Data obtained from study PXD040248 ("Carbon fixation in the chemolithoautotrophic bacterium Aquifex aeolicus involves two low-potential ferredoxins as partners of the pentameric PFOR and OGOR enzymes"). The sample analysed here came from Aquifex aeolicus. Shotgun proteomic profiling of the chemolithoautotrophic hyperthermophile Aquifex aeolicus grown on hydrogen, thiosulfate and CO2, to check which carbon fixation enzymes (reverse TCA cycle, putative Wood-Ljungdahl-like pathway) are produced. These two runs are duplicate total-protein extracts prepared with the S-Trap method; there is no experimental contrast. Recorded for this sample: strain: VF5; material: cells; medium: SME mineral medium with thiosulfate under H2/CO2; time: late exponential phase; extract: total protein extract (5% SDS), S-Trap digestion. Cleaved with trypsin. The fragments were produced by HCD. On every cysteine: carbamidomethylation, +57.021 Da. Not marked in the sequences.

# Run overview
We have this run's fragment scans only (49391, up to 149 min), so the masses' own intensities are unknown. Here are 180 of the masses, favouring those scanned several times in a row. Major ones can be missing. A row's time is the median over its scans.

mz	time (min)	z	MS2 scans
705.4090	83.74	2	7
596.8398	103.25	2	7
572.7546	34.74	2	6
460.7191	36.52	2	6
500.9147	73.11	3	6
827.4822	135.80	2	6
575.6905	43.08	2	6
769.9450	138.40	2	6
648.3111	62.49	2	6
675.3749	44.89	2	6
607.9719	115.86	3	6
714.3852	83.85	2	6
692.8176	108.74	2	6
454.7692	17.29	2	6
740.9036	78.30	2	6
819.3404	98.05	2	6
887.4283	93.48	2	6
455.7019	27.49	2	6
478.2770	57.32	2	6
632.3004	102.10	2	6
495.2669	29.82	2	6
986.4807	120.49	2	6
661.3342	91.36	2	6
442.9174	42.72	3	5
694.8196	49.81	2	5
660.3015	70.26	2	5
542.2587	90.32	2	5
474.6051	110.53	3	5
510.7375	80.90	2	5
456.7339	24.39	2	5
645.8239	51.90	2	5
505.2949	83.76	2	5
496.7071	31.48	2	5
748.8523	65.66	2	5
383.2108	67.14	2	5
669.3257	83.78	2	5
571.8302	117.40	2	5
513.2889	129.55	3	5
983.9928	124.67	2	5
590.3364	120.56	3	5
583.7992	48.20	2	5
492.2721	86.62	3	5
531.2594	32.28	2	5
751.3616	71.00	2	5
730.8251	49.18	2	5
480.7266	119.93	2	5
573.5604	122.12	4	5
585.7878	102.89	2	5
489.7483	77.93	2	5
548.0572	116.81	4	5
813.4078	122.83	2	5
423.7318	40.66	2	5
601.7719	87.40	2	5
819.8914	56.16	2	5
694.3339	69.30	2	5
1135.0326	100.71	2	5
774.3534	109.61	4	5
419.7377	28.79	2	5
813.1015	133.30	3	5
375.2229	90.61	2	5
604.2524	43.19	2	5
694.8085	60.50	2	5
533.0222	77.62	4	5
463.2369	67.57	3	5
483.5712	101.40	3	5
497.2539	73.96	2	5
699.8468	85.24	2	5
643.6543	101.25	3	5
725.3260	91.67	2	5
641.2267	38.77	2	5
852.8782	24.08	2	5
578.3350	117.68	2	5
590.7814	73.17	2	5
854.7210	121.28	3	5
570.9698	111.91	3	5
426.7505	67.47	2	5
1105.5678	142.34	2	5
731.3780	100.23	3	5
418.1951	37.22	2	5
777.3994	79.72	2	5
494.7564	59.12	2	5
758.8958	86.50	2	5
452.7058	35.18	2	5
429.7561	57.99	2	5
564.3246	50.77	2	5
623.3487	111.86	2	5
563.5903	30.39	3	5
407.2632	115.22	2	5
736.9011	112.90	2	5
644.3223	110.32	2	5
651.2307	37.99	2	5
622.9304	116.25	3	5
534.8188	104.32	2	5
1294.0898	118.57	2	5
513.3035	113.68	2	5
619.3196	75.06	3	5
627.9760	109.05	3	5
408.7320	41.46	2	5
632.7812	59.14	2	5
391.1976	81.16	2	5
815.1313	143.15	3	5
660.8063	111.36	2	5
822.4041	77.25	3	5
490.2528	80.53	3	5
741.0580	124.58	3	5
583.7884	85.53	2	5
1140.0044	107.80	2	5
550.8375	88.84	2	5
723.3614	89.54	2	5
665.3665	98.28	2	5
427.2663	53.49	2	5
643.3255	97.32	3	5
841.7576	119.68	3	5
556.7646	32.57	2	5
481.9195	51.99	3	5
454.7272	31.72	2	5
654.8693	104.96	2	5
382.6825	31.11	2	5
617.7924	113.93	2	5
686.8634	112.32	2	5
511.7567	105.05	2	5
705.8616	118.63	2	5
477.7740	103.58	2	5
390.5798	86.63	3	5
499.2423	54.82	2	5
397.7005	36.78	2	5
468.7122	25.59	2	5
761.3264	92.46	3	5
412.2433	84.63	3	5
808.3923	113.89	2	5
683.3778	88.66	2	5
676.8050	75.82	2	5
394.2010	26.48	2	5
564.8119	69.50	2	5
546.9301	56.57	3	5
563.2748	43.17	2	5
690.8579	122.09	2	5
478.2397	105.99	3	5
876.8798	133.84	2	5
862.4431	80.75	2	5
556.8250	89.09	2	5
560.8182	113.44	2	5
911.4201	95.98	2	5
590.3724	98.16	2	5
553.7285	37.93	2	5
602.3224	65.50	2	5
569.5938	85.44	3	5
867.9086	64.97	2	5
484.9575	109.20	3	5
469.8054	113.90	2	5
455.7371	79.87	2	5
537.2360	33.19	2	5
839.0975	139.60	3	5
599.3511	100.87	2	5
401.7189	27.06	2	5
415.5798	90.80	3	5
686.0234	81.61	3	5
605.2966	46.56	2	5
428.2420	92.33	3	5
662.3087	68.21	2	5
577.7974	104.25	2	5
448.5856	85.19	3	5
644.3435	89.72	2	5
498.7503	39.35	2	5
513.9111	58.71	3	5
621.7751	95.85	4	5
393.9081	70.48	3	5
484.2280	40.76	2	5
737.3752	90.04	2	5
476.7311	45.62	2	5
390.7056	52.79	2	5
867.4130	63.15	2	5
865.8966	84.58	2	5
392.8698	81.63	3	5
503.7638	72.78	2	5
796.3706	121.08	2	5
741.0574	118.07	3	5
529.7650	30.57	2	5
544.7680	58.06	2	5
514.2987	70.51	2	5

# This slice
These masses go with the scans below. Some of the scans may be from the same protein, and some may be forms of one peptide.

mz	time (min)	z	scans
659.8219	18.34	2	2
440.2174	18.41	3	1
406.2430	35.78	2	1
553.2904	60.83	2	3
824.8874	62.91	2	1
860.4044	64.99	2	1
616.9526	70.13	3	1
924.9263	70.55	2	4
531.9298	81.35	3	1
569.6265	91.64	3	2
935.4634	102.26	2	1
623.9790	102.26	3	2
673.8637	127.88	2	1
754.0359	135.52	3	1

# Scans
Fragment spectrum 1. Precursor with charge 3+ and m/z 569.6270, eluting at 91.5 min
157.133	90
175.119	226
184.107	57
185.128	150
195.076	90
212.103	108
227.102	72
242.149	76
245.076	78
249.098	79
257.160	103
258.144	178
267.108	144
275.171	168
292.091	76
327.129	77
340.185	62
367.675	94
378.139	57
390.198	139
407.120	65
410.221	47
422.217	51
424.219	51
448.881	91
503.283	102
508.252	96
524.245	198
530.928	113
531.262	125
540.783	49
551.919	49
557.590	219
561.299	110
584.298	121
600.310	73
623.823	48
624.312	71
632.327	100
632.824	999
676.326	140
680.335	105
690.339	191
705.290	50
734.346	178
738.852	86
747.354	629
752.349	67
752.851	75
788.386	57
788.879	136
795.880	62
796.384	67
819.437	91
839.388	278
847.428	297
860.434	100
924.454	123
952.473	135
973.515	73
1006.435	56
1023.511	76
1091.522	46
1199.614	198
Explained peaks: y2 = 275.171, y3 = 390.198, y4 = 503.283, y5 = 632.327, y6 = 747.354, y7 = 860.434, y8 = 973.515, y10 = 1199.614, y10(2+) = 600.310, b2 = 242.149, b4 = 508.252, b6 = 734.346, b6(2+) = 367.675, b7 = 847.428, b7(2+) = 424.219, y2-18 = 257.160, y2-17 = 258.144, y13-18(2+) = 788.386, y13-17(2+) = 788.879, a7 = 819.437, internal PEL = 340.185
Candidate: LQEHPELIDEIDQK (near certain)
Source protein: Protein RecA (recA, O67905)

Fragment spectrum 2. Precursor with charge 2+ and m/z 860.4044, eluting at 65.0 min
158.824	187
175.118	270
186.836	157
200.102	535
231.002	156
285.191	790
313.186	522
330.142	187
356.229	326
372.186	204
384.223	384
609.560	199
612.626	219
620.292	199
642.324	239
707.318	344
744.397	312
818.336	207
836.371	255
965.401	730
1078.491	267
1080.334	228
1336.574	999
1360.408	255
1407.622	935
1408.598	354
Explained peaks: y6 = 620.292, y7 = 707.318, y8 = 836.371, y9 = 965.401, y10 = 1078.491, y13 = 1336.574, y14 = 1407.622, b3 = 200.102, b4 = 313.186, b5 = 384.223, b8 = 642.324, a4 = 285.191, a5 = 356.229, internal AGSN = 330.142, internal GSNI = 372.186
Candidate: AAGLAGSNIEESTGEEGK (very likely)
Source protein: Protein RecA (recA, O67905)

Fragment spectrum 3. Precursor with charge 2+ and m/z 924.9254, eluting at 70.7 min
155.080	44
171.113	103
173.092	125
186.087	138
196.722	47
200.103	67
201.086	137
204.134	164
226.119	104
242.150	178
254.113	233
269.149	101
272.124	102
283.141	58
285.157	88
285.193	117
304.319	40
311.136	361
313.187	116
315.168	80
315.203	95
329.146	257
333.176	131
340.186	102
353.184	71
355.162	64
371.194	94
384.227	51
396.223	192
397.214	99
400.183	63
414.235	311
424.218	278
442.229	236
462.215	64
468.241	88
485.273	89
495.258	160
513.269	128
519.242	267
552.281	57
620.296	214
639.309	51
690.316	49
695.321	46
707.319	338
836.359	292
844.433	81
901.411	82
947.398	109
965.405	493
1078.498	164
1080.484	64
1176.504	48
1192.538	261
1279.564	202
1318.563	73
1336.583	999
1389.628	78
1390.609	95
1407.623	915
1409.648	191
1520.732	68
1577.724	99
Against scan 2, the neutral mass is about 129.04 Da heavier. The peaks in common include scan 2's y6, y7, y8, y9, y10, y13 and y14. Moved by the same mass: that scan's b3 to 329.146 (b4 here), b4 to 442.229 (b5 here), b5 to 513.269 (b6 here).
Explained peaks: y2 = 204.134, y3 = 333.176, y4 = 462.215, y5 = 519.242, y6 = 620.296, y7 = 707.319, y8 = 836.359, y9 = 965.405, y10 = 1078.498, y11 = 1192.538, y12 = 1279.564, y13 = 1336.583, y14 = 1407.623, y16 = 1577.724, b2 = 201.086, b3 = 272.124, b4 = 329.146, b5 = 442.229, b6 = 513.269, y3-18 = 315.168, y9-18 = 947.398, y13-18 = 1318.563, y14-18 = 1389.628, y14-17 = 1390.609, b3-18 = 254.113, b4-18 = 311.136, b5-18 = 424.218, b6-18 = 495.258, b7-18 = 552.281, b8-18 = 639.309, a2 = 173.092, a5 = 414.235, a6 = 485.273, internal GL = 171.113, internal AAG = 200.103, internal AGL = 242.150, internal AAGL = 313.187
Candidate: EAAGLAGSNIEESTGEEGK (near certain)
Source protein: Protein RecA (recA, O67905)

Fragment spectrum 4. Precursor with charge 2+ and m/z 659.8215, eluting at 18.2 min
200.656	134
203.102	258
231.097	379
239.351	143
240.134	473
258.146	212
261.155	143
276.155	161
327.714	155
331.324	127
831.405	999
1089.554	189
Explained peaks: y2 = 276.155, y7 = 831.405, b2 = 231.097, y2-18 = 258.146, a2 = 203.102
Candidate: TEEKPTEVEEK (very likely)
Source protein: Uncharacterized protein aq_1974 (aq_1974, O67784)

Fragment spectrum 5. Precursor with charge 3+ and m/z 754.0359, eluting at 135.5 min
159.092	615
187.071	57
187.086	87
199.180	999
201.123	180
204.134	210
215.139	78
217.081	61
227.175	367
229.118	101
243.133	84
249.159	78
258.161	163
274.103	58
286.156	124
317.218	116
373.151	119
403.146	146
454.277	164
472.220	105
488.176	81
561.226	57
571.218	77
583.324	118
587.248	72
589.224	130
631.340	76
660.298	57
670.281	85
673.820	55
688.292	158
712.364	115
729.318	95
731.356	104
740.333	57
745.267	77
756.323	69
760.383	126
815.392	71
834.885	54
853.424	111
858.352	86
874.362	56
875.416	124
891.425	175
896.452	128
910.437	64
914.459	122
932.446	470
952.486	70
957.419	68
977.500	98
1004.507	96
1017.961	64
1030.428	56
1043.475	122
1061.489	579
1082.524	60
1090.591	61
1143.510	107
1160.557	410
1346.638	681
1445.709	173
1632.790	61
Explained peaks: y2 = 204.134, y3 = 317.218, y4 = 454.277, y5 = 583.324, y6 = 712.364, y8 = 932.446, y9 = 1061.489, y10 = 1160.557, y11 = 1346.638, y11(2+) = 673.820, y12 = 1445.709, b2 = 227.175, b7 = 815.392, b8 = 914.459, y9-18 = 1043.475, b8-18 = 896.452, b9-18 = 1082.524, a2 = 199.180, internal GE = 187.071, internal VE-28 = 201.123, internal LT = 215.139, internal TD = 217.081, internal VE = 229.118, internal WV-28 = 258.161, internal TDG = 274.103, internal WV = 286.156, internal GEW = 373.151, internal TDGE = 403.146, internal GEWV = 472.220, internal DGEW = 488.176, imm(W) = 159.092
Candidate: LLTDGEWVWVEGYEEHIGK (near certain)
Source protein: Uncharacterized protein aq_1974 (aq_1974, O67784)

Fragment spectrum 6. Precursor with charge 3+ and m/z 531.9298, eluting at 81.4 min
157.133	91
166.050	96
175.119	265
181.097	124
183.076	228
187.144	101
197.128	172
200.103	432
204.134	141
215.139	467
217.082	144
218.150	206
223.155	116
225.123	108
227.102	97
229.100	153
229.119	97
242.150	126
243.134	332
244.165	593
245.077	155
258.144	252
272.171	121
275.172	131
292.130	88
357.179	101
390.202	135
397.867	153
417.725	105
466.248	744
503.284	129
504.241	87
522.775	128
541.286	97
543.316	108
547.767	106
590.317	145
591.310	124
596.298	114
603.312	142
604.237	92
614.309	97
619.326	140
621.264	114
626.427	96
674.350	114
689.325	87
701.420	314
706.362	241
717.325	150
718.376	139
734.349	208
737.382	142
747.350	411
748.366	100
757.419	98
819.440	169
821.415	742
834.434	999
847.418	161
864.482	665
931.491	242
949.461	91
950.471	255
Relative to scan 1, this peptide measures about 113.09 Da lighter. Shared peaks include scan 1's y2, y3, y4 and y6. Moved by the same mass: scan 1's b6 to 621.264 (b5 here), b7 to 734.349 (b6 here).
Explained peaks: y2 = 275.172, y3 = 390.202, y4 = 503.284, y6 = 747.350, b5 = 621.264, b6 = 734.349, y2-17 = 258.144, y10-18(2+) = 591.310, b5-17 = 604.237, b6-17 = 717.325
Candidate: QEHPELIDEIDQK (near certain)
Source protein: Protein RecA (recA, O67905)

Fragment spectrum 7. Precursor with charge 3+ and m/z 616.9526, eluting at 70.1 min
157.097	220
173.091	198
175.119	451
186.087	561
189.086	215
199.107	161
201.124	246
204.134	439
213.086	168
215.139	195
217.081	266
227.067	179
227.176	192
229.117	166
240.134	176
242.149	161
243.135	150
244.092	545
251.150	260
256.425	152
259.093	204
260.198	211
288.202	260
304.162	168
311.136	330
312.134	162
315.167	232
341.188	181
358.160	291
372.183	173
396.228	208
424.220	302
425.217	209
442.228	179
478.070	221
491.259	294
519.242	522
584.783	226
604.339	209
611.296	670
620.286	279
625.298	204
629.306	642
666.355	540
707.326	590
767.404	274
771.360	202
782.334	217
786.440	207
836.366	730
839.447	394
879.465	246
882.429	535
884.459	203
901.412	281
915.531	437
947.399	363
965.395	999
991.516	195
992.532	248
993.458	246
The same neutral mass as scan 3, at another charge. Recurring here: that scan's b5, y2, y5, y6, y7, y8 and y9.
Explained peaks: y2 = 204.134, y5 = 519.242, y6 = 620.286, y7 = 707.326, y8 = 836.366, y9 = 965.395, b5 = 442.228, b9 = 771.360, b10 = 884.459, y3-18 = 315.167, y9-18 = 947.399, b4-18 = 311.136, b5-18 = 424.220, a2 = 173.091, internal AGL = 242.149
Candidate: EAAGLAGSNIEESTGEEGK (very likely)
Source protein: Protein RecA (recA, O67905)

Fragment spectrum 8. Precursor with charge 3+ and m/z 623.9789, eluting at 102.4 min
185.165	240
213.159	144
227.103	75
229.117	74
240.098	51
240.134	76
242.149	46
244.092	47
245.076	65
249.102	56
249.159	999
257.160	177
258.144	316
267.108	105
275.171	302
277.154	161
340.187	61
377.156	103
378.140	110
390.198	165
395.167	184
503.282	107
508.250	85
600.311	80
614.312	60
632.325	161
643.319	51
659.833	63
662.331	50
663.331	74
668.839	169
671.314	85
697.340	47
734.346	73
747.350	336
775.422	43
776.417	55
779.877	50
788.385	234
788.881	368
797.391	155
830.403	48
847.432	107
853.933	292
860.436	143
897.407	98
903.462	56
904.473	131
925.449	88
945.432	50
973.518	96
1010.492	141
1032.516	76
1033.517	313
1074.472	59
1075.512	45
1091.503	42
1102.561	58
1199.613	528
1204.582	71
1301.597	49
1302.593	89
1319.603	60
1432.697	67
Compared with scan 1, the neutral mass is about 163.06 Da heavier. Shared peaks include scan 1's y3, y4, y5, y6, y7, y8, y10 and y10(2+). Shifted by that mass: that scan's b4 to 671.314 (b5 here), b6 to 897.407 (b7 here), b7 to 1010.492 (b8 here).
Explained peaks: y2 = 275.171, y3 = 390.198, y4 = 503.282, y5 = 632.325, y6 = 747.350, y7 = 860.436, y8 = 973.518, y9 = 1102.561, y10 = 1199.613, y10(2+) = 600.311, y11(2+) = 668.839, y13(2+) = 797.391, y14(2+) = 853.933, b2 = 277.154, b5 = 671.314, b7 = 897.407, b8 = 1010.492, y2-18 = 257.160, y2-17 = 258.144, y5-18 = 614.312, y11-18(2+) = 659.833, y13-18(2+) = 788.385, y13-17(2+) = 788.881, a2 = 249.159, a5 = 643.319, internal PE = 227.103, internal ID = 229.117, internal LQ = 242.149, internal DQ = 244.092, internal DE = 245.076, internal EH = 267.108, internal PEL = 340.187, internal QEH-18 = 377.156, internal QEH = 395.167, internal LQEH = 508.250, internal PELIDE = 697.340
Candidate: YLQEHPELIDEIDQK (near certain)
Source protein: Protein RecA (recA, O67905)

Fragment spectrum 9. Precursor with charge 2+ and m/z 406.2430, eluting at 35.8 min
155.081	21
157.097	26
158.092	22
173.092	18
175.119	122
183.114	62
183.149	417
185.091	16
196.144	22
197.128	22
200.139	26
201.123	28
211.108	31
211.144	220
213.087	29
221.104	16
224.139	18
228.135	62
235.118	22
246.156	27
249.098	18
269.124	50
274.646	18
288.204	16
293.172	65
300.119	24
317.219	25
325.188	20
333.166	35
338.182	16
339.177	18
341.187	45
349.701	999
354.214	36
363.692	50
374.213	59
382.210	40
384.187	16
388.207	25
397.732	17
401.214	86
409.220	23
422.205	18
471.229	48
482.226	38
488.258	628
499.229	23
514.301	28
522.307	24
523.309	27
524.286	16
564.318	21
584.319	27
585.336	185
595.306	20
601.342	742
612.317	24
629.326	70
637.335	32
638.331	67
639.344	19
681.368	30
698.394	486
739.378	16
Explained peaks: y1 = 175.119, y2 = 246.156, y3 = 374.213, y4 = 488.258, y5 = 601.342, y6 = 698.394, y6(2+) = 349.701, b2 = 211.144, y1-17 = 158.092, y4-17 = 471.229, y5-17 = 584.319, y6-17 = 681.368, y6-17(2+) = 341.187, a2 = 183.149, parent-17(2+) = 397.732, internal LN-28 = 200.139, internal LN = 228.135, internal PLN = 325.188, internal PLNQA = 524.286
Candidate: LPLNQAR (near certain)
Source protein: Uncharacterized protein aq_1974 (aq_1974, O67784)

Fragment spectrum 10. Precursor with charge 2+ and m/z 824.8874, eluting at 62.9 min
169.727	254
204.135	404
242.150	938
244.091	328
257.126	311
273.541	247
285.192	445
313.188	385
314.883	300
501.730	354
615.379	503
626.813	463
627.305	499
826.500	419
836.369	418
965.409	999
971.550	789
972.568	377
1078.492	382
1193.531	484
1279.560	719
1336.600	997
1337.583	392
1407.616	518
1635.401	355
Compared with scan 2, this peptide measures about 71.03 Da lighter. Recurring here: that scan's y8, y9, y10, y13 and y14. Shifted by that mass: scan 2's b4 to 242.150 (b3 here), b5 to 313.188 (b4 here).
Explained peaks: y2 = 204.135, y8 = 836.369, y9 = 965.409, y10 = 1078.492, y12 = 1279.560, y13 = 1336.600, y14 = 1407.616, b3 = 242.150, b4 = 313.188, a4 = 285.192
Candidate: AGLAGSNIEESTGEEGK (very likely)
Source protein: Protein RecA (recA, O67905)

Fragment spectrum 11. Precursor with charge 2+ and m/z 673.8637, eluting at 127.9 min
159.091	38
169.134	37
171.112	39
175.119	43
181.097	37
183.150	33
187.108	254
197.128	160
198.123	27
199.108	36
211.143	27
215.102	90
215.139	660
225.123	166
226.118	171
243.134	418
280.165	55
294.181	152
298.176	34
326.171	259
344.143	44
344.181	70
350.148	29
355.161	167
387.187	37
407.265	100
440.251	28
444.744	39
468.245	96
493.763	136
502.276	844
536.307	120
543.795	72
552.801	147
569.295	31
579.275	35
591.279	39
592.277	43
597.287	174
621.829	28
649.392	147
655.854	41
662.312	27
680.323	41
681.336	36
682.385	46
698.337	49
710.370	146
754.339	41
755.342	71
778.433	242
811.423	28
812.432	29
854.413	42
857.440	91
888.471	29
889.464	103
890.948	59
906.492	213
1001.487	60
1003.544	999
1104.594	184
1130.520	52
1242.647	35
Explained peaks: y2 = 294.181, y3 = 407.265, y4 = 536.307, y5 = 649.392, y6 = 778.433, y7 = 906.492, y8 = 1003.544, y8(2+) = 502.276, y9 = 1104.594, y9(2+) = 552.801, b2 = 243.134, b3 = 344.181, b5 = 569.295, b6 = 698.337, b7 = 811.423, y7-17 = 889.464, y7-18(2+) = 444.744, y8-17(2+) = 493.763, y9-18(2+) = 543.795, b2-18 = 225.123, b3-18 = 326.171, b6-18 = 680.323, a2 = 215.139, internal TP-28 = 171.112, internal TP-18 = 181.097, internal PQ-28 = 198.123, internal TP = 199.108, internal PQ = 226.118, internal PQE = 355.161, internal LTPQ = 440.251, internal PQEL = 468.245, internal PQELE = 597.287, internal PQELEL = 710.370, b7+i = 812.432
Candidate: ELTPQELELFK (near certain)
Source protein: Uncharacterized protein aq_1974 (aq_1974, O67784)

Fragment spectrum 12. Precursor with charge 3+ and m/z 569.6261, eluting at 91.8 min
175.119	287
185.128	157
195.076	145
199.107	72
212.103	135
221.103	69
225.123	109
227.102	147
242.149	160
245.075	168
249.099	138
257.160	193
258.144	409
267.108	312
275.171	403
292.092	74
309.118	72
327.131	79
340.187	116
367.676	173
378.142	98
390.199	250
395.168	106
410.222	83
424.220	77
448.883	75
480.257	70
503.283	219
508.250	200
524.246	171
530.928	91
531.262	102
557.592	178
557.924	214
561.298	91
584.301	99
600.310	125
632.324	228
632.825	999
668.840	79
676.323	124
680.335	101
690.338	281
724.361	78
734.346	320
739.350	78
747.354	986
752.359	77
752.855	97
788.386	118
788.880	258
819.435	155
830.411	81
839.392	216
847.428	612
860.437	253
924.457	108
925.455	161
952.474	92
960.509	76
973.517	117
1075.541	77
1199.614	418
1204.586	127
Same precursor as scan 1 and at about the same time. Shared peaks include that scan's y3, y4, y5, y6, y7, y8, y10 and y10(2+).
Explained peaks: y2 = 275.171, y3 = 390.199, y4 = 503.283, y5 = 632.324, y6 = 747.354, y7 = 860.437, y8 = 973.517, y10 = 1199.614, y10(2+) = 600.310, y11(2+) = 668.840, b2 = 242.149, b4 = 508.250, b6 = 734.346, b6(2+) = 367.676, b7 = 847.428, b7(2+) = 424.220, b8 = 960.509, b9 = 1075.541, b10 = 1204.586, y2-18 = 257.160, y2-17 = 258.144, y12-18(2+) = 724.361, y13-18(2+) = 788.386, y13-17(2+) = 788.880, b2-17 = 225.123, b7-17 = 830.411, a4 = 480.257, a7 = 819.435, internal PE-28 = 199.107, internal PE = 227.102, internal DE = 245.075, internal EH-18 = 249.099, internal EH = 267.108, internal PEL = 340.187, internal QEH = 395.168
Candidate: LQEHPELIDEIDQK (near certain)
Source protein: Protein RecA (recA, O67905)

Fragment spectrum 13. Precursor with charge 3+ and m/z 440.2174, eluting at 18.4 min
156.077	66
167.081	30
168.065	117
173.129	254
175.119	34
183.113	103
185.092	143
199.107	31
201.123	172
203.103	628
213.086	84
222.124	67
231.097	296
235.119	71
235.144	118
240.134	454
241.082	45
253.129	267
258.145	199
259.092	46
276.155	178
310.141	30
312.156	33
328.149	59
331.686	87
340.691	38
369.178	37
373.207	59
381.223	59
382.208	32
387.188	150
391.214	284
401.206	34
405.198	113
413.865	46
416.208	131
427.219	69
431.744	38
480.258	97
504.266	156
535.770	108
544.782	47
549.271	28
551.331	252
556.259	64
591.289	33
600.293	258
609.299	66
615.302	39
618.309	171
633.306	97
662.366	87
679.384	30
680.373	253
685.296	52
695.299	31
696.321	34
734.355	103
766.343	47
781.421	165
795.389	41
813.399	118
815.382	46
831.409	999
The same neutral mass as scan 4, in a different charge state and at about the same time. Shared peaks include that scan's b2, y2 and y7.
Explained peaks: y2 = 276.155, y3 = 405.198, y3(2+) = 203.103, y4 = 504.266, y5 = 633.306, y6 = 734.355, y7 = 831.409, y7(2+) = 416.208, y8(2+) = 480.258, y9(2+) = 544.782, y10(2+) = 609.299, b2 = 231.097, b7 = 815.382, y2-18 = 258.145, y3-18 = 387.188, y5-18 = 615.302, y7-18 = 813.399, y9-18(2+) = 535.770, y10-18(2+) = 600.293, b2-18 = 213.086, internal PT = 199.107, internal EE-18 = 241.082, internal EE = 259.092, internal PTE-18 = 310.141, internal PTE = 328.149, internal PTEV = 427.219, internal PTEVE = 556.259
Candidate: TEEKPTEVEEK (near certain)
Source protein: Uncharacterized protein aq_1974 (aq_1974, O67784)

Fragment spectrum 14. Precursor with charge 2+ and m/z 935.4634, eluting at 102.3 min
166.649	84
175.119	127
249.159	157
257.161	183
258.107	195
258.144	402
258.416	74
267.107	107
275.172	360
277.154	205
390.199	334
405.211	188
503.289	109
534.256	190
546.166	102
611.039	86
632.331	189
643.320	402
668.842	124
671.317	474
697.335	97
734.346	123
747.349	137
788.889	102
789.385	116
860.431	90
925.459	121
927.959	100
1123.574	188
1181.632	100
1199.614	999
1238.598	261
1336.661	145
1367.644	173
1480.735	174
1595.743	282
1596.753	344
Same neutral mass as scan 8, at another charge and at about the same time. Shared peaks include that scan's y2, y3, y4, y5, y6, y7, y10 and y11(2+).
Explained peaks: y2 = 275.172, y3 = 390.199, y4 = 503.289, y5 = 632.331, y6 = 747.349, y7 = 860.431, y10 = 1199.614, y11 = 1336.661, y11(2+) = 668.842, b2 = 277.154, b3 = 405.211, b4 = 534.256, b5 = 671.317, b9 = 1123.574, b10 = 1238.598, b11 = 1367.644, b12 = 1480.735, b13 = 1595.743, y2-18 = 257.161, y2-17 = 258.144, y13-17(2+) = 788.889, b13-18(2+) = 789.385, a2 = 249.159, a5 = 643.320, internal QE = 258.107, internal EH = 267.107, internal PELIDE = 697.335, b13+i = 1596.753
Candidate: YLQEHPELIDEIDQK (near certain)
Source protein: Protein RecA (recA, O67905)

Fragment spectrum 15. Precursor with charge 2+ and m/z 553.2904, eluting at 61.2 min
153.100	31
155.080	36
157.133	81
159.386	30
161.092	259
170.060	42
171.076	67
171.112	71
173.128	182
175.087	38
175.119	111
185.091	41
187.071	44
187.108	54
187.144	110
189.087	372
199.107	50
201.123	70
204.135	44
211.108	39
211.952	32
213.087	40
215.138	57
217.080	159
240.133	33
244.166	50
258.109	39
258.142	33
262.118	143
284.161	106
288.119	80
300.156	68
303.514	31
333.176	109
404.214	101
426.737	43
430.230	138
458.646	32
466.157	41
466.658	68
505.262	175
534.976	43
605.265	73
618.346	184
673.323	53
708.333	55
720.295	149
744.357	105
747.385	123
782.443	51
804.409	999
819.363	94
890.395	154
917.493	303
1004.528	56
Explained peaks: y3 = 333.176, y4 = 404.214, y5 = 505.262, y6 = 618.346, y7 = 747.385, y8 = 804.409, y9 = 917.493, y10 = 1004.528, b2 = 189.087, y2-18 = 258.142, b2-18 = 171.076, b3-18 = 284.161, a2 = 161.092, internal IG = 171.112, internal SI-28 = 173.128, internal GE = 187.071, internal IT-28 = 187.144, internal SI = 201.123, internal IT = 215.138, internal AGE = 258.109, internal IGE = 300.156
Candidate: TSIGEITAGEK (near certain)
Source protein: OsmC family peroxiredoxin (aq_1549, O67503)

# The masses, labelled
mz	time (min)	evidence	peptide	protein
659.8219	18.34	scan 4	TEEKPTEVEEK	aq_1974
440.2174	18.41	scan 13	TEEKPTEVEEK	aq_1974
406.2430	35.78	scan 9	LPLNQAR	aq_1974
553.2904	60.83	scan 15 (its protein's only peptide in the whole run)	TSIGEITAGEK	OsmC family peroxiredoxin (O67503) (rests on one peptide)
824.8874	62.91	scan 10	AGLAGSNIEESTGEEGK	recA
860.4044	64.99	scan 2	AAGLAGSNIEESTGEEGK	recA
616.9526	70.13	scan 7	EAAGLAGSNIEESTGEEGK	recA
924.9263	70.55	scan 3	EAAGLAGSNIEESTGEEGK	recA
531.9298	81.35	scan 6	QEHPELIDEIDQK	recA
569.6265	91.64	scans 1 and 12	LQEHPELIDEIDQK	recA
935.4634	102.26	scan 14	YLQEHPELIDEIDQK	recA
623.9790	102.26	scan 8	YLQEHPELIDEIDQK	recA
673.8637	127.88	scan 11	ELTPQELELFK	aq_1974
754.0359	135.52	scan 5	LLTDGEWVWVEGYEEHIGK	aq_1974

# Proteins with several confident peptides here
- Scans 1, 2, 3, 6, 7, 8, 10, 12 and 14: 6 peptides of Protein RecA (recA, O67905). These scans cover residues 310-324 and 327-345 of its 345 residues.
- Scans 4, 5, 9, 11 and 13: 4 peptides of Uncharacterized protein aq_1974 (aq_1974, O67784). These scans cover residues 16-26, 40-50, 72-90 and 92-98 of its 114 residues.